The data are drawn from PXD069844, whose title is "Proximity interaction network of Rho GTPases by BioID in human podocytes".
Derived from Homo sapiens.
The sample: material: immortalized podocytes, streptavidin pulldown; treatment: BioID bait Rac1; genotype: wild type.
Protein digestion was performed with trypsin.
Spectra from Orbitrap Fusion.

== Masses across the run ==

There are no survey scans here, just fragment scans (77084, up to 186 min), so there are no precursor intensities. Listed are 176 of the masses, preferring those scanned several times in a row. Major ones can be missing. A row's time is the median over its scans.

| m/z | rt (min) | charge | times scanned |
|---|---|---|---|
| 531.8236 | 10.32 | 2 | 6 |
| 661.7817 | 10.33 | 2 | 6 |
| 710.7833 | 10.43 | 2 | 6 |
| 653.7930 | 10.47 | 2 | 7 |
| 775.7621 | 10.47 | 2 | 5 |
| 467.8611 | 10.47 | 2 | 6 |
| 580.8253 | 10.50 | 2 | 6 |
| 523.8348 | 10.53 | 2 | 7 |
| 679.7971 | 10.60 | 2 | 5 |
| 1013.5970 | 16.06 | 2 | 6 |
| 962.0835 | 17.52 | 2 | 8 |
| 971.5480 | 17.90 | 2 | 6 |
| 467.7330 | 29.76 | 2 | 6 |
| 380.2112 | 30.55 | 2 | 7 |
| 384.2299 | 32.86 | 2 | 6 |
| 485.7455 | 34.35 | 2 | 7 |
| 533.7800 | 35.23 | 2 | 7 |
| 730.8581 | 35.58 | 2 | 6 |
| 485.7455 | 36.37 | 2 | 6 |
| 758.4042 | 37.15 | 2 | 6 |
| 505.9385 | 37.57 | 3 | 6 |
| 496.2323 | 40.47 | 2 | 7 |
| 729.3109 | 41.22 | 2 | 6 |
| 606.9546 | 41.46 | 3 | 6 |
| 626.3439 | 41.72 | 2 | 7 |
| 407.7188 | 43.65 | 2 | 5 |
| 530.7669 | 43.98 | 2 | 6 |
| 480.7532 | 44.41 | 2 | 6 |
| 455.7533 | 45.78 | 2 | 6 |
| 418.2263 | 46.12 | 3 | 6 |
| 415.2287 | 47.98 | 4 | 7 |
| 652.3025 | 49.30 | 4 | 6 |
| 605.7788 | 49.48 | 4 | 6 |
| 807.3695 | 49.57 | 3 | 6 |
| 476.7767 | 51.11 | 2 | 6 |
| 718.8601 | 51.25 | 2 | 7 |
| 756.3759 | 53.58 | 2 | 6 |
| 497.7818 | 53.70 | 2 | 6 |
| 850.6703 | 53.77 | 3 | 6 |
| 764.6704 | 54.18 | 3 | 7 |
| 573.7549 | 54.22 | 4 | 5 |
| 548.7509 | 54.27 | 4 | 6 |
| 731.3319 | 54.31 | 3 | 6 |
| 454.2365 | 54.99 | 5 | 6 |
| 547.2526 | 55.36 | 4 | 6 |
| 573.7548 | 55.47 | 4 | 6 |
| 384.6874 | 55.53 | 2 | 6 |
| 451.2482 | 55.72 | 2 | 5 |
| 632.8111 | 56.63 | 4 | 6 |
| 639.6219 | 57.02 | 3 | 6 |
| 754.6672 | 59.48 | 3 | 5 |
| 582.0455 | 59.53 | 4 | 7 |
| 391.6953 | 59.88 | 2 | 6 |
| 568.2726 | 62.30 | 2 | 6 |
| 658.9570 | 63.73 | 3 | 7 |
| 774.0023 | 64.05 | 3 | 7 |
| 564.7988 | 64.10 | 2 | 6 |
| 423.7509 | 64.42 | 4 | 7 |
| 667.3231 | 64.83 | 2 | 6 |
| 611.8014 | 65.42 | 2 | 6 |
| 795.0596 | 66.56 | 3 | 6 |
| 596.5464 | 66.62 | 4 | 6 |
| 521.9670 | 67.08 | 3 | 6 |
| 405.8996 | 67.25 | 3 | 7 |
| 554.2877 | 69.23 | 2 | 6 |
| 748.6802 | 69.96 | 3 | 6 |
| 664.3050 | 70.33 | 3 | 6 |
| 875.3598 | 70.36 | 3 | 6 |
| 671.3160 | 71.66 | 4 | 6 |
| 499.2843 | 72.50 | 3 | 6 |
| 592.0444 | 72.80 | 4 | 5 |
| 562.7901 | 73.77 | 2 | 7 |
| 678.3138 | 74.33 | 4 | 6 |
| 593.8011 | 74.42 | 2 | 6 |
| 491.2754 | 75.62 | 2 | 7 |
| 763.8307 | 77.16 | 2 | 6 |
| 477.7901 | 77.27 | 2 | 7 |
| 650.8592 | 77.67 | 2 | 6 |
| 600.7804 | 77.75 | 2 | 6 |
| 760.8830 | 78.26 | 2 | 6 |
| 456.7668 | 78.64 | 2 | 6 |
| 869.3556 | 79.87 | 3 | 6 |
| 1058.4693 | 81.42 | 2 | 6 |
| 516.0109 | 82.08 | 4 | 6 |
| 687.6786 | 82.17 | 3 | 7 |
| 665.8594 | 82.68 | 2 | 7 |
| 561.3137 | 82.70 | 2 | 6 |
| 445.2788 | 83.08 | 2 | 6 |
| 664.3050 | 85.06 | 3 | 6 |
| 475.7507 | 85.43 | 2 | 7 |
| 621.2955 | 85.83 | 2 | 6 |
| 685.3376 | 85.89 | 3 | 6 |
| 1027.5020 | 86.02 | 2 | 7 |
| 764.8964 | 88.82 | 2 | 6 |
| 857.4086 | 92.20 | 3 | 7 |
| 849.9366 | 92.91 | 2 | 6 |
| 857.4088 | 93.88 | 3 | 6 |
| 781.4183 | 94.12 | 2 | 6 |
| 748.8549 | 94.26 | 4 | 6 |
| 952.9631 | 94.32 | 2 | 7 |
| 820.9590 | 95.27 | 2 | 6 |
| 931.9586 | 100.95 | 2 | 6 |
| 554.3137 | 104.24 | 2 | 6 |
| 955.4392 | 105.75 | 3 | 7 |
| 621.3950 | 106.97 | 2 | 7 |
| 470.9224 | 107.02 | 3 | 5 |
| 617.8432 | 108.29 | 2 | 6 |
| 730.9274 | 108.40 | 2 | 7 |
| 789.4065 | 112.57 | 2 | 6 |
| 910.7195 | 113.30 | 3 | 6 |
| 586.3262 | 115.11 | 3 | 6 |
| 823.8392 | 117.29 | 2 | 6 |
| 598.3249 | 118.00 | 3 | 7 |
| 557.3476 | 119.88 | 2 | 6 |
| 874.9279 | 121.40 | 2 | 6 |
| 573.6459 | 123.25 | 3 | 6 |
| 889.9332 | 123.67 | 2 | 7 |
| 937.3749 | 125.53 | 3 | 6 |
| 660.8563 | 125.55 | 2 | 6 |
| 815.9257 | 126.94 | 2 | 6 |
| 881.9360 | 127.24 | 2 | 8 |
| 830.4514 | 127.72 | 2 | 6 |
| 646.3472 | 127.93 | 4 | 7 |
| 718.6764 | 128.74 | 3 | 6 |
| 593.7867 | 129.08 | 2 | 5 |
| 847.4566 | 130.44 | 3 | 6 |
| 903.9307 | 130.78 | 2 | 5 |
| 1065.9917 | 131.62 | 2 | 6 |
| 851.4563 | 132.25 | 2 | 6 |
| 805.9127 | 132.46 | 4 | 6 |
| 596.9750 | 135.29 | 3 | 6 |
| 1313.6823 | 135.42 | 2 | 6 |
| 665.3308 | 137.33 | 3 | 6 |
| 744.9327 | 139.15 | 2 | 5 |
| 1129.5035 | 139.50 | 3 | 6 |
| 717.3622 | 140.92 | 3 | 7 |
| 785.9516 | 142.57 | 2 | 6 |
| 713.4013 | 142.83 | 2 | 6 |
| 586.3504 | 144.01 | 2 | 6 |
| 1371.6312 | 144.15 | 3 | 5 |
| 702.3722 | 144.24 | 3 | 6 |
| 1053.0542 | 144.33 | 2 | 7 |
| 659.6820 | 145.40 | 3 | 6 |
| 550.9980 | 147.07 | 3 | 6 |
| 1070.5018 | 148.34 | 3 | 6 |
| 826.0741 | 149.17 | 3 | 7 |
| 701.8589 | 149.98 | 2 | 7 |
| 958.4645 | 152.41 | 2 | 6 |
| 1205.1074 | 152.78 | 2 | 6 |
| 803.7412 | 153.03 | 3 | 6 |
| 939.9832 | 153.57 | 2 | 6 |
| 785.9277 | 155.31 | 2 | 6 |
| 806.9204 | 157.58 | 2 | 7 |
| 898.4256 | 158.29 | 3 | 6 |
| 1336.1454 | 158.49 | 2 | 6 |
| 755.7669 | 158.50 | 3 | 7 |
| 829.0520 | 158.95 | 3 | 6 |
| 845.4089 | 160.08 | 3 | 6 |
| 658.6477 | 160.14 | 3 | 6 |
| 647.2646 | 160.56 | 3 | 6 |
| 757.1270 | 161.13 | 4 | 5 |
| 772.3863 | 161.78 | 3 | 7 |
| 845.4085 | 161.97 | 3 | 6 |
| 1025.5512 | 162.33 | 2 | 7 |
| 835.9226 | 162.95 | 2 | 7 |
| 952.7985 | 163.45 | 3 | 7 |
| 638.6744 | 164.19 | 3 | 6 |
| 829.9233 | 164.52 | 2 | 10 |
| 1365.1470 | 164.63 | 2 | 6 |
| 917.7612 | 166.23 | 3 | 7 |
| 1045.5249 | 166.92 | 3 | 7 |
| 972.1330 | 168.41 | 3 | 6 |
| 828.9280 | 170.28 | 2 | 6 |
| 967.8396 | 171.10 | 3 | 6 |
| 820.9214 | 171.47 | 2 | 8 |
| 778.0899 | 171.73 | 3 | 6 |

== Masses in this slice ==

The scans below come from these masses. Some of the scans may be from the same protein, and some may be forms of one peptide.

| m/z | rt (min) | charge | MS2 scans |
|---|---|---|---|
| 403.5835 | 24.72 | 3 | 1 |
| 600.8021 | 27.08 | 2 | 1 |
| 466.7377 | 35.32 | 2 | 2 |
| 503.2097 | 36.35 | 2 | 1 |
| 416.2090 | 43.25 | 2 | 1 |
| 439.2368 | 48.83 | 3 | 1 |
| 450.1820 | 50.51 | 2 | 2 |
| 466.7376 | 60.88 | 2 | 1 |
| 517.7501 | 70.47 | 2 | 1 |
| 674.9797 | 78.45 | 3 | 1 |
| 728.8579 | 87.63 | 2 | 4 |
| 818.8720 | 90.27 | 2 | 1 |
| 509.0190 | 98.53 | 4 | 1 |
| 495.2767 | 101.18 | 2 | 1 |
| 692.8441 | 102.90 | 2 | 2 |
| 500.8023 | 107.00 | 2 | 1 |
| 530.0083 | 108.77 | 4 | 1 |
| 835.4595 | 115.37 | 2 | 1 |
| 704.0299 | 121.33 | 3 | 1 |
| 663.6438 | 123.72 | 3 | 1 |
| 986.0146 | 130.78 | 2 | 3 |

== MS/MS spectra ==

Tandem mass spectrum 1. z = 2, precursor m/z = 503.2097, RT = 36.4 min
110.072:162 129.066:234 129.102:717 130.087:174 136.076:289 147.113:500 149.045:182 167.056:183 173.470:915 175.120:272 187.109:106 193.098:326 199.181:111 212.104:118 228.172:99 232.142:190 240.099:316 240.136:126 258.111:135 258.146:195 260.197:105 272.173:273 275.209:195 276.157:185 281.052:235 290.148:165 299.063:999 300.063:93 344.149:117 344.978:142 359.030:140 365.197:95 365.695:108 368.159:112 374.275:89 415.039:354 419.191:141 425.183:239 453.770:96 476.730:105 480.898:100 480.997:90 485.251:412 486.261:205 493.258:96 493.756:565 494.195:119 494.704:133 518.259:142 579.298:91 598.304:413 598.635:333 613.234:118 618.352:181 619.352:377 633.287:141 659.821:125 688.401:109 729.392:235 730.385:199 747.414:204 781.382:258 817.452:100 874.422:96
First choice: QDEDVEDR - 85%; alternatively something else - 15%
Protein: Partitioning defective 3 homolog (PARD3, Q8TEW0)
Peaks accounted for:
110.072 162 unknown
129.066 234 unknown
129.102 717 unknown
130.087 174 unknown
136.076 289 unknown
147.113 500 unknown
149.045 182 unknown
167.056 183 unknown
173.470 915 unknown
175.120 272 y1
187.109 106 unknown
193.098 326 unknown
199.181 111 unknown
212.104 118 unknown
228.172 99 unknown
232.142 190 unknown
240.099 316 unknown
240.136 126 unknown
258.111 135 unknown
258.146 195 unknown
260.197 105 unknown
272.173 273 unknown
275.209 195 unknown
276.157 185 unknown
281.052 235 unknown
290.148 165 y2
299.063 999 unknown
300.063 93 unknown
344.149 117 unknown
344.978 142 unknown
359.030 140 unknown
365.197 95 unknown
365.695 108 unknown
368.159 112 unknown
374.275 89 unknown
415.039 354 unknown
419.191 141 y3
425.183 239 unknown
453.770 96 unknown
476.730 105 unknown
480.898 100 unknown
480.997 90 unknown
485.251 412 unknown
486.261 205 unknown
493.258 96 unknown
493.756 565 unknown
494.195 119 unknown
494.704 133 unknown
518.259 142 y4
579.298 91 unknown
598.304 413 unknown
598.635 333 unknown
613.234 118 unknown
618.352 181 unknown
619.352 377 unknown
633.287 141 y5
659.821 125 unknown
688.401 109 unknown
729.392 235 unknown
730.385 199 unknown
747.414 204 unknown
781.382 258 unknown
817.452 100 unknown
874.422 96 unknown

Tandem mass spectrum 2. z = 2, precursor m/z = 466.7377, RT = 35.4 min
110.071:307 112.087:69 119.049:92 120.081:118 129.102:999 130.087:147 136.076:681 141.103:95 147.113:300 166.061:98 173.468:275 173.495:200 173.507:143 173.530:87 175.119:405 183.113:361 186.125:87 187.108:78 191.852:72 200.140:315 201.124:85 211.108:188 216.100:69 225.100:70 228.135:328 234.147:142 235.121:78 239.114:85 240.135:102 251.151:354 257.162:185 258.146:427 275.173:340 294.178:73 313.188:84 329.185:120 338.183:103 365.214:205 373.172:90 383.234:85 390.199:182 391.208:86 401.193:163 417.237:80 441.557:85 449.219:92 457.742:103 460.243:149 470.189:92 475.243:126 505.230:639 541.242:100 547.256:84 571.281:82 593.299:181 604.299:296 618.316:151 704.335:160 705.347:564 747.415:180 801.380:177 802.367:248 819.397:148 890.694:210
First choice: LNTVDDQK - 99%
Protein: Partitioning defective 3 homolog (PARD3, Q8TEW0)
Peaks accounted for:
110.071 307 unknown
112.087 69 unknown
119.049 92 unknown
120.081 118 unknown
129.102 999 y1-H2O
130.087 147 y1-NH3
136.076 681 unknown
141.103 95 unknown
147.113 300 y1
166.061 98 unknown
173.468 275 unknown
173.495 200 unknown
173.507 143 unknown
173.530 87 unknown
175.119 405 unknown
183.113 361 unknown
186.125 87 unknown
187.108 78 unknown
191.852 72 unknown
200.140 315 a2
201.124 85 unknown
211.108 188 b2-NH3
216.100 69 unknown
225.100 70 unknown
228.135 328 b2
234.147 142 unknown
235.121 78 unknown
239.114 85 unknown
240.135 102 unknown
251.151 354 unknown
257.162 185 y2-H2O
258.146 427 y2-NH3
275.173 340 y2
294.178 73 unknown
313.188 84 unknown
329.185 120 b3
338.183 103 unknown
365.214 205 unknown
373.172 90 y3-NH3
383.234 85 unknown
390.199 182 y3
391.208 86 unknown
401.193 163 y7-H2O^2
417.237 80 unknown
441.557 85 unknown
449.219 92 unknown
457.742 103 p-H2O^2
460.243 149 unknown
470.189 92 unknown
475.243 126 unknown
505.230 639 y4
541.242 100 unknown
547.256 84 unknown
571.281 82 unknown
593.299 181 unknown
604.299 296 y5
618.316 151 unknown
704.335 160 unknown
705.347 564 y6
747.415 180 unknown
801.380 177 y7-H2O
802.367 248 y7-NH3
819.397 148 y7
890.694 210 unknown

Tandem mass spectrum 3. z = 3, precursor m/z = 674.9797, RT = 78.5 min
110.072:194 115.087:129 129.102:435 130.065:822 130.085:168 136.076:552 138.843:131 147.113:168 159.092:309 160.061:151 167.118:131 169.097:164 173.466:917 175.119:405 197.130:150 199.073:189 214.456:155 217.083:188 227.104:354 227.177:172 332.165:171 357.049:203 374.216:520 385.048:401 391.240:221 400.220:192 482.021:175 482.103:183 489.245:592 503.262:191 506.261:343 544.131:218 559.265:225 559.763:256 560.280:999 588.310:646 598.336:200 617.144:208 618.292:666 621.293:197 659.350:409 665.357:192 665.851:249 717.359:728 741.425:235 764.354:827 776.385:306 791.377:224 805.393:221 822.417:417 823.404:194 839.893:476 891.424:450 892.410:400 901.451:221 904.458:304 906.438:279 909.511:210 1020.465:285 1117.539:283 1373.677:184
First choice: AAPPPVDEEPESSEVDAAGR - 90%
Protein: Cytospin-B (SPECC1, Q5M775)
Peaks accounted for:
110.072 194 unknown
115.087 129 a2
129.102 435 unknown
130.065 822 unknown
130.085 168 unknown
136.076 552 unknown
138.843 131 unknown
147.113 168 unknown
159.092 309 unknown
160.061 151 unknown
167.118 131 unknown
169.097 164 unknown
173.466 917 unknown
175.119 405 y1
197.130 150 unknown
199.073 189 unknown
214.456 155 unknown
217.083 188 unknown
227.104 354 unknown
227.177 172 unknown
332.165 171 unknown
357.049 203 unknown
374.216 520 y4
385.048 401 unknown
391.240 221 int PPPV
400.220 192 unknown
482.021 175 unknown
482.103 183 unknown
489.245 592 y5
503.262 191 unknown
506.261 343 unknown
544.131 218 unknown
559.265 225 y11^2
559.763 256 y11^2+i
560.280 999 unknown
588.310 646 y6
598.336 200 unknown
617.144 208 unknown
618.292 666 unknown
621.293 197 unknown
659.350 409 unknown
665.357 192 unknown
665.851 249 unknown
717.359 728 y7
741.425 235 unknown
764.354 827 unknown
776.385 306 unknown
791.377 224 unknown
805.393 221 unknown
822.417 417 unknown
823.404 194 unknown
839.893 476 unknown
891.424 450 y9
892.410 400 y17^2
901.451 221 unknown
904.458 304 unknown
906.438 279 b9
909.511 210 unknown
1020.465 285 y10
1117.539 283 unknown
1373.677 184 unknown

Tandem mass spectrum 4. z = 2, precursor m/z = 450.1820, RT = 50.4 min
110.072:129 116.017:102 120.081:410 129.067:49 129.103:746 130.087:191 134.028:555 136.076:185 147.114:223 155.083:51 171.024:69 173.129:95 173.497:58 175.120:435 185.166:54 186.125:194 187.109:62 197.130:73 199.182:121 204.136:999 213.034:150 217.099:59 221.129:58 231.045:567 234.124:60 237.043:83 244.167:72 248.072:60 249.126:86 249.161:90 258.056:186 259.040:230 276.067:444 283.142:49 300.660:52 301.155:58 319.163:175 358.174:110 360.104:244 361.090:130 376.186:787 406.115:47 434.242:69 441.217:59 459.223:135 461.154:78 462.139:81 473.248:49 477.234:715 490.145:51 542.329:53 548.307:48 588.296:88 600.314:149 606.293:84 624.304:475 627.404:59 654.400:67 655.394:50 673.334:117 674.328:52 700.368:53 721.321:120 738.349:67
First choice: C(cm)NFTGDGK - 99%
Protein: Arpin (ARPIN, Q7Z6K5)
Peaks accounted for:
110.072 129 unknown
116.017 102 unknown
120.081 410 immonium F
129.067 49 unknown
129.103 746 y1-H2O
130.087 191 y1-NH3
134.028 555 a1
136.076 185 unknown
147.114 223 y1
155.083 51 unknown
171.024 69 unknown
173.129 95 unknown
173.497 58 unknown
175.120 435 unknown
185.166 54 unknown
186.125 194 y2-H2O
187.109 62 y2-NH3
197.130 73 unknown
199.182 121 unknown
204.136 999 y2
213.034 150 unknown
217.099 59 unknown
221.129 58 int FT-CO
231.045 567 unknown
234.124 60 unknown
237.043 83 unknown
244.167 72 unknown
248.072 60 a2
249.126 86 int FT
249.161 90 unknown
258.056 186 b2-H2O
259.040 230 b2-NH3
276.067 444 b2
283.142 49 unknown
300.660 52 unknown
301.155 58 y3-H2O
319.163 175 y3
358.174 110 y4-H2O
360.104 244 unknown
361.090 130 unknown
376.186 787 y4
406.115 47 unknown
434.242 69 unknown
441.217 59 unknown
459.223 135 y5-H2O
461.154 78 unknown
462.139 81 unknown
473.248 49 unknown
477.234 715 y5
490.145 51 unknown
542.329 53 unknown
548.307 48 unknown
588.296 88 unknown
600.314 149 unknown
606.293 84 y6-H2O
624.304 475 y6
627.404 59 unknown
654.400 67 unknown
655.394 50 unknown
673.334 117 unknown
674.328 52 unknown
700.368 53 unknown
721.321 120 y7-NH3
738.349 67 y7

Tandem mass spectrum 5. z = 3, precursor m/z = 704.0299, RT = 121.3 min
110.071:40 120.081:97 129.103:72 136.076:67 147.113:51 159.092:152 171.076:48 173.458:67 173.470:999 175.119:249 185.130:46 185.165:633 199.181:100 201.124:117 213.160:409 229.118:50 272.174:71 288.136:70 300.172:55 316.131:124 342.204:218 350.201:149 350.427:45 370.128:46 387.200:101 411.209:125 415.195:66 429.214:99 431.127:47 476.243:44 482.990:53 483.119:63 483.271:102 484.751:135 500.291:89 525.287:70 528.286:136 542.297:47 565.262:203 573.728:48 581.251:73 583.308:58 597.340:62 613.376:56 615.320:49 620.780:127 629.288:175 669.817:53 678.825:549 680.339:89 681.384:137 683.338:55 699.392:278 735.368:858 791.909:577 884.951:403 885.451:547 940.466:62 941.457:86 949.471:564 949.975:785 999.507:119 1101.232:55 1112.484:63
First choice: LVEWIIVQC(cm)GPDVGRPDR - 99%
Protein: Transgelin (TAGLN, Q01995)
Peaks accounted for:
110.071 40 unknown
120.081 97 unknown
129.103 72 unknown
136.076 67 unknown
147.113 51 unknown
159.092 152 immonium W
171.076 48 unknown
173.458 67 unknown
173.470 999 unknown
175.119 249 y1
185.130 46 unknown
185.165 633 a2
199.181 100 unknown
201.124 117 int VE-CO
213.160 409 b2
229.118 50 int VE
272.174 71 unknown
288.136 70 int EW-CO
300.172 55 int WI
316.131 124 int EW
342.204 218 b3
350.201 149 y6^2
350.427 45 unknown
370.128 46 unknown
387.200 101 y3
411.209 125 unknown
415.195 66 unknown
429.214 99 int EWI
431.127 47 int C(cm)GPD
476.243 44 y9-NH3^2
482.990 53 unknown
483.119 63 unknown
483.271 102 unknown
484.751 135 y9^2
500.291 89 a4
525.287 70 y4-H2O
528.286 136 b4
542.297 47 int EWII
565.262 203 y10^2
573.728 48 unknown
581.251 73 unknown
583.308 58 y5-NH3
597.340 62 unknown
613.376 56 unknown
615.320 49 unknown
620.780 127 y11-NH3^2
629.288 175 y11^2
669.817 53 y12-H2O^2
678.825 549 y12^2
680.339 89 unknown
681.384 137 y6-H2O
683.338 55 unknown
699.392 278 y6
735.368 858 y13^2
791.909 577 y14^2
884.951 403 y15^2
885.451 547 y15^2+i
940.466 62 y16-H2O^2
941.457 86 unknown
949.471 564 y16^2
949.975 785 y16^2+i
999.507 119 unknown
1101.232 55 unknown
1112.484 63 y10-NH3

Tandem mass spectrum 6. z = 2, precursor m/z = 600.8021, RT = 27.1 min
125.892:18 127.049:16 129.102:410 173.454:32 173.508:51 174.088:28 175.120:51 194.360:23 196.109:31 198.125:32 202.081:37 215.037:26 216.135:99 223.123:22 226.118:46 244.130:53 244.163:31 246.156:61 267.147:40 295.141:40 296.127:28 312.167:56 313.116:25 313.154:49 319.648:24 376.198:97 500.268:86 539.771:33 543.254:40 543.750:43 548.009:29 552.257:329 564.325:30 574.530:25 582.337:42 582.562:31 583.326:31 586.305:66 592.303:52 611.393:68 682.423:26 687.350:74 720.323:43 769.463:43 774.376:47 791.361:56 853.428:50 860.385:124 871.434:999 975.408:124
First choice: NSKPSPVDSNR - 99%
Protein: Partitioning defective 3 homolog (PARD3, Q8TEW0)
Peaks accounted for:
125.892 18 unknown
127.049 16 unknown
129.102 410 unknown
173.454 32 unknown
173.508 51 unknown
174.088 28 a2
175.120 51 y1
194.360 23 unknown
196.109 31 unknown
198.125 32 int SK-H2O
202.081 37 b2
215.037 26 unknown
216.135 99 int SK
223.123 22 unknown
226.118 46 unknown
244.130 53 unknown
244.163 31 unknown
246.156 61 unknown
267.147 40 unknown
295.141 40 unknown
296.127 28 unknown
312.167 56 b3-H2O
313.116 25 unknown
313.154 49 b3-NH3
319.648 24 unknown
376.198 97 y3
500.268 86 y9^2
539.771 33 unknown
543.254 40 unknown
543.750 43 unknown
548.009 29 unknown
552.257 329 unknown
564.325 30 unknown
574.530 25 unknown
582.337 42 unknown
582.562 31 unknown
583.326 31 unknown
586.305 66 unknown
592.303 52 p-NH3^2
611.393 68 unknown
682.423 26 unknown
687.350 74 y6
720.323 43 unknown
769.463 43 unknown
774.376 47 y7
791.361 56 unknown
853.428 50 y8-H2O
860.385 124 unknown
871.434 999 y8
975.408 124 unknown

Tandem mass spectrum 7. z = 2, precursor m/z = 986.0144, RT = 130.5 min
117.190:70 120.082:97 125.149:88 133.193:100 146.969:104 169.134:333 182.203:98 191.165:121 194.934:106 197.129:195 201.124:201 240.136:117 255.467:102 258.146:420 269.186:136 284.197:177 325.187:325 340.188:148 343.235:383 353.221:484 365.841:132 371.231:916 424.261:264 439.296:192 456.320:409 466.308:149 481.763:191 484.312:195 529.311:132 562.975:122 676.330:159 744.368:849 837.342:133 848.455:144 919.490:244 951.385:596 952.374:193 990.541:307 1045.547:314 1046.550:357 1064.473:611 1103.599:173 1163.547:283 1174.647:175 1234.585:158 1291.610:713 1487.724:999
First choice: ISLGLPVGAVINC(cm)ADNTGAK - 95%
Protein: Large ribosomal subunit protein uL14 (RPL23, P62829)
Peaks accounted for:
117.190 70 unknown
120.082 97 unknown
125.149 88 unknown
133.193 100 unknown
146.969 104 unknown
169.134 333 int PV-CO
182.203 98 unknown
191.165 121 unknown
194.934 106 unknown
197.129 195 int PV
201.124 201 b2
240.136 117 unknown
255.467 102 unknown
258.146 420 y3-NH3
269.186 136 unknown
284.197 177 int LGL
325.187 325 int PVGA
340.188 148 unknown
343.235 383 a4
353.221 484 b4-H2O
365.841 132 unknown
371.231 916 b4
424.261 264 unknown
439.296 192 unknown
456.320 409 a5
466.308 149 b5-H2O
481.763 191 unknown
484.312 195 b5
529.311 132 unknown
562.975 122 unknown
676.330 159 y7
744.368 849 y15^2
837.342 133 y8
848.455 144 unknown
919.490 244 unknown
951.385 596 y9
952.374 193 unknown
990.541 307 unknown
1045.547 314 unknown
1046.550 357 unknown
1064.473 611 y10
1103.599 173 unknown
1163.547 283 y11
1174.647 175 unknown
1234.585 158 y12
1291.610 713 y13
1487.724 999 y15

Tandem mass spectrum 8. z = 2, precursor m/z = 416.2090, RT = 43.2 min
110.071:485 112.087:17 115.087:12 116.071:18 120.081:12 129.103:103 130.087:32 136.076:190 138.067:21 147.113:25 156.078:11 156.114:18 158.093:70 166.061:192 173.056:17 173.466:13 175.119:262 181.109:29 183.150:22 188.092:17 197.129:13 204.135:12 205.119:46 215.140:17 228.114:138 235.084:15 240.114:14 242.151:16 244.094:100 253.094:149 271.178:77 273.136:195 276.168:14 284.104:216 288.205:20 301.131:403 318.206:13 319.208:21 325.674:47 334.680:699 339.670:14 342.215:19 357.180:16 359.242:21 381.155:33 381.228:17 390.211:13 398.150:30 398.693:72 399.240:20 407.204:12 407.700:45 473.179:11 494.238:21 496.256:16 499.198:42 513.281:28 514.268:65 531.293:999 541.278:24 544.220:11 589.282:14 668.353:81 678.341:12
First choice: YHDGALR - 95%
Protein: Arpin (ARPIN, Q7Z6K5)
Peaks accounted for:
110.071 485 immonium H
112.087 17 immonium R-NH3
115.087 12 unknown
116.071 18 unknown
120.081 12 unknown
129.103 103 unknown
130.087 32 unknown
136.076 190 immonium Y
138.067 21 unknown
147.113 25 unknown
156.078 11 unknown
156.114 18 unknown
158.093 70 y1-NH3
166.061 192 unknown
173.056 17 int DG
173.466 13 unknown
175.119 262 y1
181.109 29 unknown
183.150 22 unknown
188.092 17 unknown
197.129 13 unknown
204.135 12 unknown
205.119 46 unknown
215.140 17 unknown
228.114 138 unknown
235.084 15 unknown
240.114 14 unknown
242.151 16 int GAL
244.094 100 int DGA
253.094 149 int HD
271.178 77 y2-NH3
273.136 195 a2
276.168 14 unknown
284.104 216 unknown
288.205 20 y2
301.131 403 b2
318.206 13 unknown
319.208 21 unknown
325.674 47 y6-H2O^2
334.680 699 y6^2
339.670 14 unknown
342.215 19 y3-NH3
357.180 16 int DGAL
359.242 21 y3
381.155 33 int HDGA
381.228 17 unknown
390.211 13 unknown
398.150 30 b3-H2O
398.693 72 unknown
399.240 20 y4-NH3
407.204 12 p-H2O^2
407.700 45 p-NH3^2
473.179 11 b4
494.238 21 unknown
496.256 16 unknown
499.198 42 unknown
513.281 28 y5-H2O
514.268 65 y5-NH3
531.293 999 y5
541.278 24 unknown
544.220 11 b5
589.282 14 unknown
668.353 81 y6
678.341 12 unknown

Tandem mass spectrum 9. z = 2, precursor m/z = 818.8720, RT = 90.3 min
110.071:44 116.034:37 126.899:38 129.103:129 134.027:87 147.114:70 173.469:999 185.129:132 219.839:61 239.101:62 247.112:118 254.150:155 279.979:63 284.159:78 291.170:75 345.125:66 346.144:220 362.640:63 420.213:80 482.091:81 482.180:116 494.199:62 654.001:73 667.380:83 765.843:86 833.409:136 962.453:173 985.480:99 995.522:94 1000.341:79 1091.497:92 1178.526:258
First choice: LAC(cm)LSEEGNEIESGK - 99%
Protein: Exosome complex exonuclease RRP44 (DIS3, Q9Y2L1)
Peaks accounted for:
110.071 44 unknown
116.034 37 unknown
126.899 38 unknown
129.103 129 y1-H2O
134.027 87 unknown
147.114 70 y1
173.469 999 unknown
185.129 132 b2
219.839 61 unknown
239.101 62 unknown
247.112 118 unknown
254.150 155 unknown
279.979 63 unknown
284.159 78 unknown
291.170 75 y3
345.125 66 unknown
346.144 220 b3
362.640 63 unknown
420.213 80 y4
482.091 81 unknown
482.180 116 unknown
494.199 62 unknown
654.001 73 unknown
667.380 83 unknown
765.843 86 unknown
833.409 136 y8
962.453 173 y9
985.480 99 unknown
995.522 94 unknown
1000.341 79 unknown
1091.497 92 y10
1178.526 258 y11

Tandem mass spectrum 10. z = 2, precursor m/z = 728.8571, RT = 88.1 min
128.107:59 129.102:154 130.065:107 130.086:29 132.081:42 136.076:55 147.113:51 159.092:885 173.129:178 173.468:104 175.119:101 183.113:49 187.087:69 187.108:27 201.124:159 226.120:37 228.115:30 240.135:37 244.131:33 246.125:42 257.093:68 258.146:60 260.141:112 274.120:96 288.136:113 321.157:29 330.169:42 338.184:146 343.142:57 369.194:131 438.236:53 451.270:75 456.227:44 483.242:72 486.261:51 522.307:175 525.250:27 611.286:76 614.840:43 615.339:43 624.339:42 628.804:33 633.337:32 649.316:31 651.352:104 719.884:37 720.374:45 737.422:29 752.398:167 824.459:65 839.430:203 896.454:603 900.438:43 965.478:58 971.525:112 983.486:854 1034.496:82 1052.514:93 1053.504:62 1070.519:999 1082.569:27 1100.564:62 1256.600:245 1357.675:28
First choice: VTWSSGSTEAIYR - 99%
Protein: SH3 and PX domain-containing protein 2B (SH3PXD2B, A1X283)
Peaks accounted for:
128.107 59 unknown
129.102 154 unknown
130.065 107 unknown
130.086 29 unknown
132.081 42 unknown
136.076 55 immonium Y
147.113 51 unknown
159.092 885 immonium W
173.129 178 a2
173.468 104 unknown
175.119 101 y1
183.113 49 b2-H2O
187.087 69 unknown
187.108 27 unknown
201.124 159 b2
226.120 37 unknown
228.115 30 unknown
240.135 37 unknown
244.131 33 unknown
246.125 42 int WS-CO
257.093 68 unknown
258.146 60 unknown
260.141 112 int TW-CO
274.120 96 int WS
288.136 113 int TW
321.157 29 y2-NH3
330.169 42 unknown
338.184 146 y2
343.142 57 unknown
369.194 131 b3-H2O
438.236 53 unknown
451.270 75 y3
456.227 44 b4-H2O
483.242 72 y9-H2O^2
486.261 51 unknown
522.307 175 y4
525.250 27 unknown
611.286 76 unknown
614.840 43 unknown
615.339 43 unknown
624.339 42 unknown
628.804 33 y11^2
633.337 32 y5-H2O
649.316 31 unknown
651.352 104 y5
719.884 37 unknown
720.374 45 unknown
737.422 29 unknown
752.398 167 y6
824.459 65 unknown
839.430 203 y7
896.454 603 y8
900.438 43 unknown
965.478 58 y9-H2O
971.525 112 unknown
983.486 854 y9
1034.496 82 unknown
1052.514 93 y10-H2O
1053.504 62 unknown
1070.519 999 y10
1082.569 27 unknown
1100.564 62 unknown
1256.600 245 y11
1357.675 28 unknown

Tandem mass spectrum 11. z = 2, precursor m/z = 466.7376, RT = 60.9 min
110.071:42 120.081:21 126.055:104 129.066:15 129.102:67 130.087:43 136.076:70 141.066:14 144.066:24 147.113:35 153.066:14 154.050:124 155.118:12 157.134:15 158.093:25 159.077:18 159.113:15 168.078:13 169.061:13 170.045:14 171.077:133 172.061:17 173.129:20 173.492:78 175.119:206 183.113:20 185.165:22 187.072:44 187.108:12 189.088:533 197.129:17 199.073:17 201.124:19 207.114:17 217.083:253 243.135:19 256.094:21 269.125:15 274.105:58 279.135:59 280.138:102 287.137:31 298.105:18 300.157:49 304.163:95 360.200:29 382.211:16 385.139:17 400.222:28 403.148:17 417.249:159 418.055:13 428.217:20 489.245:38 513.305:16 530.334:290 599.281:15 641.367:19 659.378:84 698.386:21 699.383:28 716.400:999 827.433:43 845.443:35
First choice: SEGELLER - 99%
Protein: SH3 and PX domain-containing protein 2B (SH3PXD2B, A1X283)
Peaks accounted for:
110.071 42 unknown
120.081 21 unknown
126.055 104 unknown
129.066 15 unknown
129.102 67 unknown
130.087 43 unknown
136.076 70 unknown
141.066 14 unknown
144.066 24 unknown
147.113 35 unknown
153.066 14 unknown
154.050 124 unknown
155.118 12 unknown
157.134 15 unknown
158.093 25 y1-NH3
159.077 18 int EG-CO
159.113 15 unknown
168.078 13 unknown
169.061 13 int EG-H2O
170.045 14 unknown
171.077 133 unknown
172.061 17 unknown
173.129 20 unknown
173.492 78 unknown
175.119 206 y1
183.113 20 unknown
185.165 22 unknown
187.072 44 int EG
187.108 12 unknown
189.088 533 a2
197.129 17 unknown
199.073 17 b2-H2O
201.124 19 unknown
207.114 17 unknown
217.083 253 b2
243.135 19 int EL
256.094 21 b3-H2O
269.125 15 unknown
274.105 58 b3
279.135 59 unknown
280.138 102 unknown
287.137 31 y2-NH3
298.105 18 unknown
300.157 49 int GEL
304.163 95 y2
360.200 29 unknown
382.211 16 unknown
385.139 17 b4-H2O
400.222 28 y3-NH3
403.148 17 b4
417.249 159 y3
418.055 13 unknown
428.217 20 unknown
489.245 38 unknown
513.305 16 y4-NH3
530.334 290 y4
599.281 15 unknown
641.367 19 y5-H2O
659.378 84 y5
698.386 21 y6-H2O
699.383 28 unknown
716.400 999 y6
827.433 43 y7-H2O
845.443 35 y7

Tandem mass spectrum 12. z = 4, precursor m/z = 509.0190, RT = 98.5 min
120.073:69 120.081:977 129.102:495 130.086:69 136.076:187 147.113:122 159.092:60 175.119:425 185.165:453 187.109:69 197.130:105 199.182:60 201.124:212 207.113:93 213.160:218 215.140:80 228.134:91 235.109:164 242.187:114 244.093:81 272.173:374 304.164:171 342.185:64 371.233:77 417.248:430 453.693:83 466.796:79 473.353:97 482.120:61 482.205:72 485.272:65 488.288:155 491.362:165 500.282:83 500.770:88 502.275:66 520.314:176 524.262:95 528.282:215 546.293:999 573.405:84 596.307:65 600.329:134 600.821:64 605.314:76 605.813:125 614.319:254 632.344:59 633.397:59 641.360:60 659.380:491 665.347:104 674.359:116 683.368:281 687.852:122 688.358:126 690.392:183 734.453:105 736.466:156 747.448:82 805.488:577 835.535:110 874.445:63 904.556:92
First choice: LKEENEKLNEFLELER - 99%
Protein: Cytospin-B (SPECC1, Q5M775)
Peaks accounted for:
120.073 69 unknown
120.081 977 immonium F
129.102 495 unknown
130.086 69 unknown
136.076 187 unknown
147.113 122 unknown
159.092 60 unknown
175.119 425 y1
185.165 453 unknown
187.109 69 unknown
197.130 105 unknown
199.182 60 unknown
201.124 212 unknown
207.113 93 unknown
213.160 218 unknown
215.140 80 unknown
228.134 91 int LN
235.109 164 unknown
242.187 114 b2
244.093 81 int EN
272.173 374 unknown
304.164 171 y2
342.185 64 unknown
371.233 77 b3
417.248 430 y3
453.693 83 unknown
466.796 79 unknown
473.353 97 unknown
482.120 61 unknown
482.205 72 unknown
485.272 65 int NEKL
488.288 155 unknown
491.362 165 unknown
500.282 83 b4
500.770 88 unknown
502.275 66 unknown
520.314 176 unknown
524.262 95 unknown
528.282 215 y4-H2O
546.293 999 y4
573.405 84 unknown
596.307 65 b5-H2O
600.329 134 unknown
600.821 64 unknown
605.314 76 b10-H2O^2
605.813 125 b10-NH3^2
614.319 254 b5
632.344 59 unknown
633.397 59 unknown
641.360 60 y5-H2O
659.380 491 y5
665.347 104 unknown
674.359 116 unknown
683.368 281 unknown
687.852 122 b11^2
688.358 126 b11^2+i
690.392 183 unknown
734.453 105 unknown
736.466 156 unknown
747.448 82 unknown
805.488 577 unknown
835.535 110 unknown
874.445 63 unknown
904.556 92 unknown

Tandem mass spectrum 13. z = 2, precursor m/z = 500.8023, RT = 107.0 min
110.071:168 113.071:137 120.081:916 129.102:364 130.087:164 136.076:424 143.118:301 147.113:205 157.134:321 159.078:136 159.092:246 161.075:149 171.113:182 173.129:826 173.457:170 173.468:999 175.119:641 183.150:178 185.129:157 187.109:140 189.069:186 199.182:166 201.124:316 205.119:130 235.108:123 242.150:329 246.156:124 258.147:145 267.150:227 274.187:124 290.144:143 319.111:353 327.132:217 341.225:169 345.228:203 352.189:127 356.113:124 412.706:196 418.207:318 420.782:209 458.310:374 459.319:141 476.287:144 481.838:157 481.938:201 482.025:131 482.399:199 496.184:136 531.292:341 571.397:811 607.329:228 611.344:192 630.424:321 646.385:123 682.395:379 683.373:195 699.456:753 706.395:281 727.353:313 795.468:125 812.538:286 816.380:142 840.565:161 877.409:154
First choice: GMIQLIVAR - 99%
Protein: Partitioning defective 3 homolog (PARD3, Q8TEW0)
Peaks accounted for:
110.071 168 unknown
113.071 137 unknown
120.081 916 unknown
129.102 364 unknown
130.087 164 unknown
136.076 424 unknown
143.118 301 unknown
147.113 205 unknown
157.134 321 unknown
159.078 136 unknown
159.092 246 unknown
161.075 149 a2
171.113 182 unknown
173.129 826 unknown
173.457 170 unknown
173.468 999 unknown
175.119 641 y1
183.150 178 unknown
185.129 157 unknown
187.109 140 unknown
189.069 186 b2
199.182 166 unknown
201.124 316 unknown
205.119 130 unknown
235.108 123 unknown
242.150 329 unknown
246.156 124 y2
258.147 145 unknown
267.150 227 unknown
274.187 124 unknown
290.144 143 unknown
319.111 353 unknown
327.132 217 unknown
341.225 169 unknown
345.228 203 y3
352.189 127 unknown
356.113 124 unknown
412.706 196 unknown
418.207 318 unknown
420.782 209 unknown
458.310 374 y4
459.319 141 unknown
476.287 144 unknown
481.838 157 unknown
481.938 201 unknown
482.025 131 unknown
482.399 199 unknown
496.184 136 unknown
531.292 341 unknown
571.397 811 y5
607.329 228 unknown
611.344 192 unknown
630.424 321 unknown
646.385 123 unknown
682.395 379 unknown
683.373 195 unknown
699.456 753 y6
706.395 281 unknown
727.353 313 unknown
795.468 125 unknown
812.538 286 y7
816.380 142 unknown
840.565 161 unknown
877.409 154 unknown

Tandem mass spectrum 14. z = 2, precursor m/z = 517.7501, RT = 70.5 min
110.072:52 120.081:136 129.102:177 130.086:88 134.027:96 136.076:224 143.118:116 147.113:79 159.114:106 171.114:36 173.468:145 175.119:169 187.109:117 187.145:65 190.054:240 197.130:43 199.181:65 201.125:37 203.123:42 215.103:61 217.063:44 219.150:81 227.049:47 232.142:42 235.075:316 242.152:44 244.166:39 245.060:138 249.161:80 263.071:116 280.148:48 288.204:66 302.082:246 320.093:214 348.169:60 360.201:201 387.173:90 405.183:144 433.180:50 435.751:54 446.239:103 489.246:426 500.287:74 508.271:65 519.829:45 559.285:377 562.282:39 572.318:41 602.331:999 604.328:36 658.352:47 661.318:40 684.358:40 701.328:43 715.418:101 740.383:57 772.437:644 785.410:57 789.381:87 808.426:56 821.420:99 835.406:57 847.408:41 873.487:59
First choice: C(cm)TGILEQGR - 99%
Protein: Cytospin-B (SPECC1, Q5M775)
Peaks accounted for:
110.072 52 unknown
120.081 136 unknown
129.102 177 unknown
130.086 88 unknown
134.027 96 a1
136.076 224 unknown
143.118 116 int GI-CO
147.113 79 unknown
159.114 106 unknown
171.114 36 int GI
173.468 145 unknown
175.119 169 y1
187.109 117 unknown
187.145 65 unknown
190.054 240 unknown
197.130 43 unknown
199.181 65 unknown
201.125 37 unknown
203.123 42 unknown
215.103 61 unknown
217.063 44 unknown
219.150 81 unknown
227.049 47 unknown
232.142 42 y2
235.075 316 a2
242.152 44 unknown
244.166 39 unknown
245.060 138 b2-H2O
249.161 80 unknown
263.071 116 b2
280.148 48 unknown
288.204 66 unknown
302.082 246 b3-H2O
320.093 214 b3
348.169 60 unknown
360.201 201 y3
387.173 90 unknown
405.183 144 a4
433.180 50 b4
435.751 54 unknown
446.239 103 unknown
489.246 426 y4
500.287 74 unknown
508.271 65 unknown
519.829 45 unknown
559.285 377 unknown
562.282 39 unknown
572.318 41 unknown
602.331 999 y5
604.328 36 unknown
658.352 47 unknown
661.318 40 unknown
684.358 40 unknown
701.328 43 unknown
715.418 101 y6
740.383 57 unknown
772.437 644 y7
785.410 57 unknown
789.381 87 unknown
808.426 56 unknown
821.420 99 unknown
835.406 57 unknown
847.408 41 unknown
873.487 59 y8

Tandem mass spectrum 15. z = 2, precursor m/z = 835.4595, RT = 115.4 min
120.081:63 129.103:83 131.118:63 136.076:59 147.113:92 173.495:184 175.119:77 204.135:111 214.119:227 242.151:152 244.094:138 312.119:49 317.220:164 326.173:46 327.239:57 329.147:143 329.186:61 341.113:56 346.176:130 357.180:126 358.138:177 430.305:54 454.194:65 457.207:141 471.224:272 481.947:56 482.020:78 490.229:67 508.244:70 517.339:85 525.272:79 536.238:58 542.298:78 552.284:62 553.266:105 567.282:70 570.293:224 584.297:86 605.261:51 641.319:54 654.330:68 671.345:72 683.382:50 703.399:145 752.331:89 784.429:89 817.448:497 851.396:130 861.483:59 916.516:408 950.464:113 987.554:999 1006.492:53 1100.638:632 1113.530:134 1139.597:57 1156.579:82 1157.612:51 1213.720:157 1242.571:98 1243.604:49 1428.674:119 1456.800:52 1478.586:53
First choice: VNDQLIAVNGESLLGK - 99%
Protein: Partitioning defective 3 homolog (PARD3, Q8TEW0)
Peaks accounted for:
120.081 63 unknown
129.103 83 y1-H2O
131.118 63 unknown
136.076 59 unknown
147.113 92 y1
173.495 184 unknown
175.119 77 unknown
204.135 111 y2
214.119 227 b2
242.151 152 int QL
244.094 138 int DQ
312.119 49 b3-NH3
317.220 164 y3
326.173 46 unknown
327.239 57 unknown
329.147 143 b3
329.186 61 unknown
341.113 56 unknown
346.176 130 unknown
357.180 126 int DQL
358.138 177 int NDQ
430.305 54 y4
454.194 65 unknown
457.207 141 b4
471.224 272 int NDQL
481.947 56 unknown
482.020 78 unknown
490.229 67 unknown
508.244 70 unknown
517.339 85 y5
525.272 79 unknown
536.238 58 unknown
542.298 78 a5
552.284 62 b5-H2O
553.266 105 b5-NH3
567.282 70 unknown
570.293 224 b5
584.297 86 unknown
605.261 51 unknown
641.319 54 unknown
654.330 68 unknown
671.345 72 unknown
683.382 50 b6
703.399 145 y7
752.331 89 unknown
784.429 89 unknown
817.448 497 y8
851.396 130 unknown
861.483 59 unknown
916.516 408 y9
950.464 113 unknown
987.554 999 y10
1006.492 53 unknown
1100.638 632 y11
1113.530 134 unknown
1139.597 57 unknown
1156.579 82 unknown
1157.612 51 unknown
1213.720 157 y12
1242.571 98 unknown
1243.604 49 unknown
1428.674 119 unknown
1456.800 52 y14
1478.586 53 unknown

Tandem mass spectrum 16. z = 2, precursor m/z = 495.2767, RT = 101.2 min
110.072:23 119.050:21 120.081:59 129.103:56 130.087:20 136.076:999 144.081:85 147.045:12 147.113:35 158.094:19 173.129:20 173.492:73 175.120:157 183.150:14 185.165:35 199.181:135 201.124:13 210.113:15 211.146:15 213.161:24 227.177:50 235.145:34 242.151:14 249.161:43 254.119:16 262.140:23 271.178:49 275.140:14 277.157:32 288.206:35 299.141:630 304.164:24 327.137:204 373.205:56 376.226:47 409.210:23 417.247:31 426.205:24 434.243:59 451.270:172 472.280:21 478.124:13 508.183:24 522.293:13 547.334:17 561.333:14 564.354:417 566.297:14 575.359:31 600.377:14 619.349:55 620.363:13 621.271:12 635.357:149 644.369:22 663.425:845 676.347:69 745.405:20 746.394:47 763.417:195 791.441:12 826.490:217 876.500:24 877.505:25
First choice: YYVLYIR - 99%
Protein: Arpin (ARPIN, Q7Z6K5)
Peaks accounted for:
110.072 23 unknown
119.050 21 unknown
120.081 59 unknown
129.103 56 unknown
130.087 20 unknown
136.076 999 immonium Y
144.081 85 unknown
147.045 12 unknown
147.113 35 unknown
158.094 19 y1-NH3
173.129 20 unknown
173.492 73 unknown
175.120 157 y1
183.150 14 unknown
185.165 35 int VL-CO
199.181 135 unknown
201.124 13 unknown
210.113 15 unknown
211.146 15 unknown
213.161 24 int VL
227.177 50 unknown
235.145 34 unknown
242.151 14 unknown
249.161 43 int LY-CO
254.119 16 unknown
262.140 23 unknown
271.178 49 y2-NH3
275.140 14 unknown
277.157 32 int LY
288.206 35 y2
299.141 630 a2
304.164 24 unknown
327.137 204 b2
373.205 56 unknown
376.226 47 int YVL
409.210 23 unknown
417.247 31 unknown
426.205 24 b3
434.243 59 y3-NH3
451.270 172 y3
472.280 21 unknown
478.124 13 unknown
508.183 24 unknown
522.293 13 unknown
547.334 17 y4-NH3
561.333 14 unknown
564.354 417 y4
566.297 14 unknown
575.359 31 unknown
600.377 14 unknown
619.349 55 unknown
620.363 13 unknown
621.271 12 unknown
635.357 149 unknown
644.369 22 unknown
663.425 845 y5
676.347 69 unknown
745.405 20 unknown
746.394 47 unknown
763.417 195 unknown
791.441 12 unknown
826.490 217 y6
876.500 24 unknown
877.505 25 unknown

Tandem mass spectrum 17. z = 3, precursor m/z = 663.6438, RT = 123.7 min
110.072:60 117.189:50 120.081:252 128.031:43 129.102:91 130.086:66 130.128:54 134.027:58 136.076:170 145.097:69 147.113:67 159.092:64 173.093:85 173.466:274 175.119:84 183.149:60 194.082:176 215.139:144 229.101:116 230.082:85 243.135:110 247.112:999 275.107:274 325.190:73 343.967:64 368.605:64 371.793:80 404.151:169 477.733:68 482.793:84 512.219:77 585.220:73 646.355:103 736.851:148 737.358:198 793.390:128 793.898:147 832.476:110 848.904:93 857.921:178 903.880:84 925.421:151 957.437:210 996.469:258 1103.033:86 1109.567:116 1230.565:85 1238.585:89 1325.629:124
First choice: C(cm)LELFSELAEDKENYK - 99%
Protein: Heat shock protein HSP 90-beta (HSP90AB1, P08238)
Peaks accounted for:
110.072 60 unknown
117.189 50 unknown
120.081 252 immonium F
128.031 43 unknown
129.102 91 y1-H2O
130.086 66 y1-NH3
130.128 54 unknown
134.027 58 a1
136.076 170 immonium Y
145.097 69 unknown
147.113 67 y1
159.092 64 unknown
173.093 85 unknown
173.466 274 unknown
175.119 84 unknown
183.149 60 unknown
194.082 176 unknown
215.139 144 int LE-CO
229.101 116 unknown
230.082 85 unknown
243.135 110 int LE
247.112 999 a2
275.107 274 b2
325.190 73 unknown
343.967 64 unknown
368.605 64 unknown
371.793 80 unknown
404.151 169 b3
477.733 68 unknown
482.793 84 unknown
512.219 77 unknown
585.220 73 unknown
646.355 103 unknown
736.851 148 y12^2
737.358 198 y12^2+i
793.390 128 y13^2
793.898 147 y13^2+i
832.476 110 unknown
848.904 93 y14-H2O^2
857.921 178 y14^2
903.880 84 unknown
925.421 151 y7
957.437 210 unknown
996.469 258 y8
1103.033 86 unknown
1109.567 116 unknown
1230.565 85 unknown
1238.585 89 y10
1325.629 124 y11

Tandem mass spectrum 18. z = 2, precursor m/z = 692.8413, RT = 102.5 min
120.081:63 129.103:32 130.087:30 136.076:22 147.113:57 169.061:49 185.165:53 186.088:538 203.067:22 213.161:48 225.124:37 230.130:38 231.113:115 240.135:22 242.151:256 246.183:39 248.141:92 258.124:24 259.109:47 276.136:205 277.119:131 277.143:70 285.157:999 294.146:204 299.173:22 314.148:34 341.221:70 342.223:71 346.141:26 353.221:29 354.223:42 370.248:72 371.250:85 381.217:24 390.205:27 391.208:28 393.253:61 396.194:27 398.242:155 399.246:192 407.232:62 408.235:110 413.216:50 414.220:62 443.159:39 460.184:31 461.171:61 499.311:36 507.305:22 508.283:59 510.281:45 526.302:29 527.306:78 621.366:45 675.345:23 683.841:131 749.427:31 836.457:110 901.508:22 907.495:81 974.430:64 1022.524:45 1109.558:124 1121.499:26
First choice: QFSDASQLDFVK - 99%
Protein: Partitioning defective 3 homolog (PARD3, Q8TEW0)
Peaks accounted for:
120.081 63 immonium F
129.103 32 y1-H2O
130.087 30 y1-NH3
136.076 22 unknown
147.113 57 y1
169.061 49 unknown
185.165 53 unknown
186.088 538 unknown
203.067 22 unknown
213.161 48 unknown
225.124 37 unknown
230.130 38 unknown
231.113 115 unknown
240.135 22 unknown
242.151 256 unknown
246.183 39 y2
248.141 92 a2
258.124 24 b2-H2O
259.109 47 b2-NH3
276.136 205 b2
277.119 131 unknown
277.143 70 unknown
285.157 999 unknown
294.146 204 unknown
299.173 22 unknown
314.148 34 unknown
341.221 70 unknown
342.223 71 unknown
346.141 26 b3-NH3
353.221 29 unknown
354.223 42 unknown
370.248 72 unknown
371.250 85 unknown
381.217 24 unknown
390.205 27 unknown
391.208 28 unknown
393.253 61 y3
396.194 27 unknown
398.242 155 unknown
399.246 192 unknown
407.232 62 unknown
408.235 110 unknown
413.216 50 unknown
414.220 62 unknown
443.159 39 unknown
460.184 31 b4-H2O
461.171 61 b4-NH3
499.311 36 unknown
507.305 22 unknown
508.283 59 y4
510.281 45 unknown
526.302 29 unknown
527.306 78 unknown
621.366 45 y5
675.345 23 unknown
683.841 131 p-H2O^2
749.427 31 y6
836.457 110 y7
901.508 22 unknown
907.495 81 y8
974.430 64 b9-H2O
1022.524 45 y9
1109.558 124 y10
1121.499 26 b10-H2O

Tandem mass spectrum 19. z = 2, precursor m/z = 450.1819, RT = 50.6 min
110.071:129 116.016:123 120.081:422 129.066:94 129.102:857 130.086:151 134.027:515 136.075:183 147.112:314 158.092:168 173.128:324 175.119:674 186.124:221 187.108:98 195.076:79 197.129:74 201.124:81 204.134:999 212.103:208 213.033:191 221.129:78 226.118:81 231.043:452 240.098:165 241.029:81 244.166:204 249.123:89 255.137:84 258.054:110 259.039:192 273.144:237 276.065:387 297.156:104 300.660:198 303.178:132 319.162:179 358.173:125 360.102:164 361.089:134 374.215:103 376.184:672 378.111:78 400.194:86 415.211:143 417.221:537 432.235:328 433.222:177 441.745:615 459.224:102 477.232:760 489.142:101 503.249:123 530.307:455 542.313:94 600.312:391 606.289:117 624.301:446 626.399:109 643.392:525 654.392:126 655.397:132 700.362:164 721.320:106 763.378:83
The same precursor as scan 4 and at about the same time. The peaks in common include that scan's b2, y1, y2, y3, y4, y5 and y6.
First choice: C(cm)NFTGDGK - 99%
Protein: Arpin (ARPIN, Q7Z6K5)
Peaks accounted for:
110.071 129 unknown
116.016 123 unknown
120.081 422 immonium F
129.066 94 unknown
129.102 857 y1-H2O
130.086 151 y1-NH3
134.027 515 a1
136.075 183 unknown
147.112 314 y1
158.092 168 unknown
173.128 324 unknown
175.119 674 unknown
186.124 221 y2-H2O
187.108 98 y2-NH3
195.076 79 unknown
197.129 74 unknown
201.124 81 unknown
204.134 999 y2
212.103 208 unknown
213.033 191 unknown
221.129 78 unknown
226.118 81 unknown
231.043 452 unknown
240.098 165 unknown
241.029 81 unknown
244.166 204 unknown
249.123 89 unknown
255.137 84 unknown
258.054 110 b2-H2O
259.039 192 b2-NH3
273.144 237 unknown
276.065 387 b2
297.156 104 unknown
300.660 198 unknown
303.178 132 unknown
319.162 179 y3
358.173 125 y4-H2O
360.102 164 unknown
361.089 134 unknown
374.215 103 unknown
376.184 672 y4
378.111 78 unknown
400.194 86 unknown
415.211 143 unknown
417.221 537 unknown
432.235 328 unknown
433.222 177 unknown
441.745 615 unknown
459.224 102 y5-H2O
477.232 760 y5
489.142 101 unknown
503.249 123 unknown
530.307 455 unknown
542.313 94 unknown
600.312 391 unknown
606.289 117 y6-H2O
624.301 446 y6
626.399 109 unknown
643.392 525 unknown
654.392 126 unknown
655.397 132 unknown
700.362 164 unknown
721.320 106 y7-NH3
763.378 83 unknown

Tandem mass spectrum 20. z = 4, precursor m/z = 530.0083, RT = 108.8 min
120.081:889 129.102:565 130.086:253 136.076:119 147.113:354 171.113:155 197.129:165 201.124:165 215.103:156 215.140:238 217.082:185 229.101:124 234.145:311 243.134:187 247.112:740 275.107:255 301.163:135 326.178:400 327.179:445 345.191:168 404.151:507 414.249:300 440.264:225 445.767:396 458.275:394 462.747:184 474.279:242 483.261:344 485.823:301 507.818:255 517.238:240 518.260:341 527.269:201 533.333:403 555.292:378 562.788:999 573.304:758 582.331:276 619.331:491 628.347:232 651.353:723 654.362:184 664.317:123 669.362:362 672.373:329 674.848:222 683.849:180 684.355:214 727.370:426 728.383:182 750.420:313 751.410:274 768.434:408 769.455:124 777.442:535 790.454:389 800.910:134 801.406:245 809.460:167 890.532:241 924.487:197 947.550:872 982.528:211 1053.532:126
Relative to scan 17, the neutral mass is about 128.09 Da heavier. Shared peaks include that scan's b2, b3 and y1. Moved by the same mass, divided by the ion's charge: that scan's y7 to 1053.53 (y8 here), y12^2 to 800.91 (y13^2 here).
First choice: C(cm)LELFSELAEDKENYKK - 99%
Protein: Heat shock protein HSP 90-beta (HSP90AB1, P08238)
Peaks accounted for:
120.081 889 immonium F
129.102 565 y1-H2O
130.086 253 y1-NH3
136.076 119 immonium Y
147.113 354 y1
171.113 155 unknown
197.129 165 unknown
201.124 165 unknown
215.103 156 unknown
215.140 238 unknown
217.082 185 unknown
229.101 124 unknown
234.145 311 unknown
243.134 187 unknown
247.112 740 a2
275.107 255 b2
301.163 135 unknown
326.178 400 unknown
327.179 445 unknown
345.191 168 unknown
404.151 507 b3
414.249 300 unknown
440.264 225 unknown
445.767 396 unknown
458.275 394 unknown
462.747 184 y7^2
474.279 242 unknown
483.261 344 unknown
485.823 301 unknown
507.818 255 unknown
517.238 240 b4
518.260 341 y8-H2O^2
527.269 201 y8^2
533.333 403 unknown
555.292 378 unknown
562.788 999 y9^2
573.304 758 unknown
582.331 276 unknown
619.331 491 y10^2
628.347 232 unknown
651.353 723 unknown
654.362 184 unknown
664.317 123 unknown
669.362 362 unknown
672.373 329 unknown
674.848 222 y11-H2O^2
683.849 180 y11^2
684.355 214 y11^2+i
727.370 426 y12^2
728.383 182 unknown
750.420 313 unknown
751.410 274 unknown
768.434 408 unknown
769.455 124 unknown
777.442 535 unknown
790.454 389 unknown
800.910 134 y13^2
801.406 245 y13^2+i
809.460 167 y6
890.532 241 unknown
924.487 197 y7
947.550 872 unknown
982.528 211 unknown
1053.532 126 y8

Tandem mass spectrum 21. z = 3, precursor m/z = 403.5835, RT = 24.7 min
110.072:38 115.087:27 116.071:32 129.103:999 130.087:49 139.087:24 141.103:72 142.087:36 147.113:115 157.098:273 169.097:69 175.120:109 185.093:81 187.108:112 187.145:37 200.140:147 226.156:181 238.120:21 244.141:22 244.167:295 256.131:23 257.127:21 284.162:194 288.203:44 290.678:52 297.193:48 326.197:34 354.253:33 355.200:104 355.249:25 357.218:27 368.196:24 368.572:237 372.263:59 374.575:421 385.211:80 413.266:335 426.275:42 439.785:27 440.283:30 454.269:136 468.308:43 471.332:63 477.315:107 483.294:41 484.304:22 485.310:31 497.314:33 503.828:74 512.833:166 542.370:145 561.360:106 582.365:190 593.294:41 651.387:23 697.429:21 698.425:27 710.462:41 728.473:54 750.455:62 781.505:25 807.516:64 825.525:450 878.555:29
First choice: SPAKPK(cm)AVKPK - 75%; alternatively something else - 25%
Protein: Histone H1.5 (H1-5, P16401), if the peptide is right
Peaks accounted for:
110.072 38 unknown
115.087 27 unknown
116.071 32 unknown
129.103 999 y1-H2O
130.087 49 y1-NH3
139.087 24 unknown
141.103 72 unknown
142.087 36 unknown
147.113 115 y1
157.098 273 a2
169.097 69 unknown
175.120 109 unknown
185.093 81 b2
187.108 112 unknown
187.145 37 unknown
200.140 147 unknown
226.156 181 y2-H2O
238.120 21 b3-H2O
244.141 22 unknown
244.167 295 y2
256.131 23 b3
257.127 21 unknown
284.162 194 unknown
288.203 44 unknown
290.678 52 unknown
297.193 48 int PAK
326.197 34 unknown
354.253 33 y3-H2O
355.200 104 int PK(cm)A
355.249 25 unknown
357.218 27 int K(cm)AV
368.196 24 unknown
368.572 237 unknown
372.263 59 y3
374.575 421 y10^3
385.211 80 unknown
413.266 335 y7^2
426.275 42 unknown
439.785 27 unknown
440.283 30 unknown
454.269 136 int PK(cm)AV
468.308 43 unknown
471.332 63 y4
477.315 107 y8^2
483.294 41 b9^2
484.304 22 unknown
485.310 31 int K(cm)AVK
497.314 33 unknown
503.828 74 unknown
512.833 166 y9^2
542.370 145 y5
561.360 106 y10^2
582.365 190 int PK(cm)AVK
593.294 41 unknown
651.387 23 int PAKPK(cm)A
697.429 21 unknown
698.425 27 unknown
710.462 41 unknown
728.473 54 y6
750.455 62 unknown
781.505 25 unknown
807.516 64 unknown
825.525 450 y7
878.555 29 unknown

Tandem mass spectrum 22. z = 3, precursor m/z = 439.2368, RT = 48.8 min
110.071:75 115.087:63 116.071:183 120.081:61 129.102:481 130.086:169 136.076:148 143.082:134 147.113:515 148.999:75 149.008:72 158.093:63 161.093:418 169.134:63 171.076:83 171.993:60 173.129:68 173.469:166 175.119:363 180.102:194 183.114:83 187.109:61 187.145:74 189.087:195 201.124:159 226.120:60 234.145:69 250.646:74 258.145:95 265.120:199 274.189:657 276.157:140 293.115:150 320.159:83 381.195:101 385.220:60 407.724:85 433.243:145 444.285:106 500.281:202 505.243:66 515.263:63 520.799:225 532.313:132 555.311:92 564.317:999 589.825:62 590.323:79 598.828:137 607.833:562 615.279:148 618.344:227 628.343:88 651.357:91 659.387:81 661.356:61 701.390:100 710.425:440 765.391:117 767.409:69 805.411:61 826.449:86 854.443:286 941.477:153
First choice: TSSSSRPLPEVR - 99%
Protein: SH3 and PX domain-containing protein 2B (SH3PXD2B, A1X283)
Peaks accounted for:
110.071 75 unknown
115.087 63 unknown
116.071 183 unknown
120.081 61 unknown
129.102 481 unknown
130.086 169 unknown
136.076 148 unknown
143.082 134 unknown
147.113 515 unknown
148.999 75 unknown
149.008 72 unknown
158.093 63 y1-NH3
161.093 418 a2
169.134 63 unknown
171.076 83 b2-H2O
171.993 60 unknown
173.129 68 unknown
173.469 166 unknown
175.119 363 y1
180.102 194 unknown
183.114 83 unknown
187.109 61 unknown
187.145 74 unknown
189.087 195 b2
201.124 159 unknown
226.120 60 unknown
234.145 69 unknown
250.646 74 y4^2
258.145 95 unknown
265.120 199 unknown
274.189 657 y2
276.157 140 unknown
293.115 150 unknown
320.159 83 unknown
381.195 101 unknown
385.220 60 y3-H2O
407.724 85 unknown
433.243 145 p-H2O^3
444.285 106 unknown
500.281 202 y4
505.243 66 unknown
515.263 63 unknown
520.799 225 y9^2
532.313 132 unknown
555.311 92 y10-H2O^2
564.317 999 y10^2
589.825 62 unknown
590.323 79 unknown
598.828 137 y11-H2O^2
607.833 562 y11^2
615.279 148 unknown
618.344 227 unknown
628.343 88 unknown
651.357 91 unknown
659.387 81 unknown
661.356 61 unknown
701.390 100 unknown
710.425 440 y6
765.391 117 unknown
767.409 69 unknown
805.411 61 unknown
826.449 86 unknown
854.443 286 unknown
941.477 153 unknown

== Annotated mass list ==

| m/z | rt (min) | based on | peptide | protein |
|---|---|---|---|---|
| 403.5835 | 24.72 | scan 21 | SPAKPK(cm)AVKPK (uncertain) | H1-5, if the peptide is right |
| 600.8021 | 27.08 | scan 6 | NSKPSPVDSNR | PARD3 |
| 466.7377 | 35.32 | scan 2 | LNTVDDQK | PARD3 |
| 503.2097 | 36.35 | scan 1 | QDEDVEDR | PARD3 |
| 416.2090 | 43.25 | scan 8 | YHDGALR | ARPIN |
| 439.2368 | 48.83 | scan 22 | TSSSSRPLPEVR | SH3PXD2B |
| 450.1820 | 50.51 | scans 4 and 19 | C(cm)NFTGDGK | ARPIN |
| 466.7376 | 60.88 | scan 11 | SEGELLER | SH3PXD2B |
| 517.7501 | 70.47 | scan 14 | C(cm)TGILEQGR | SPECC1 |
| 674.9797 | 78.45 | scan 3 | AAPPPVDEEPESSEVDAAGR | SPECC1 |
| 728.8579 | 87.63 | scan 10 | VTWSSGSTEAIYR | SH3PXD2B |
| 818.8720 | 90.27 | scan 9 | LAC(cm)LSEEGNEIESGK | DIS3 |
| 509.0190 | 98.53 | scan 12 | LKEENEKLNEFLELER | SPECC1 |
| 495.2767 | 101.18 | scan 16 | YYVLYIR | ARPIN |
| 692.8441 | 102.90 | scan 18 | QFSDASQLDFVK | PARD3 |
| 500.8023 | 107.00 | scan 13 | GMIQLIVAR | PARD3 |
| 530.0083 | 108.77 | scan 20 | C(cm)LELFSELAEDKENYKK | HSP90AB1 |
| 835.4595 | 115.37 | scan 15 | VNDQLIAVNGESLLGK | PARD3 |
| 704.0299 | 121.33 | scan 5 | LVEWIIVQC(cm)GPDVGRPDR | TAGLN |
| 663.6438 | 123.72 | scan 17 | C(cm)LELFSELAEDKENYK | HSP90AB1 |
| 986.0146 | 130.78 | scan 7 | ISLGLPVGAVINC(cm)ADNTGAK | RPL23 |

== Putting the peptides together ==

- Scans 1, 2, 6, 13, 15 and 18: 6 peptides of Partitioning defective 3 homolog (PARD3, Q8TEW0). These scans cover residues 638-653, 674-682, 835-846, 863-870, 1135-1145 and 1166-1173 of its 1356 residues.
- Scans 3, 12 and 14: 3 peptides of Cytospin-B (SPECC1, Q5M775). These scans cover residues 470-478, 512-527 and 781-800 of its 1068 residues.
- Scans 4, 8, 16 and 19: 3 peptides of Arpin (ARPIN, Q7Z6K5). These scans cover residues 5-11, 59-65 and 183-190 of its 226 residues.
- Scans 10, 11 and 22: 3 peptides of SH3 and PX domain-containing protein 2B (SH3PXD2B, A1X283). These scans cover residues 31-43, 532-539 and 768-779 of its 911 residues.
- Scans 17 and 20: 2 peptides of Heat shock protein HSP 90-beta (HSP90AB1, P08238). These scans cover residues 412-428 of its 724 residues.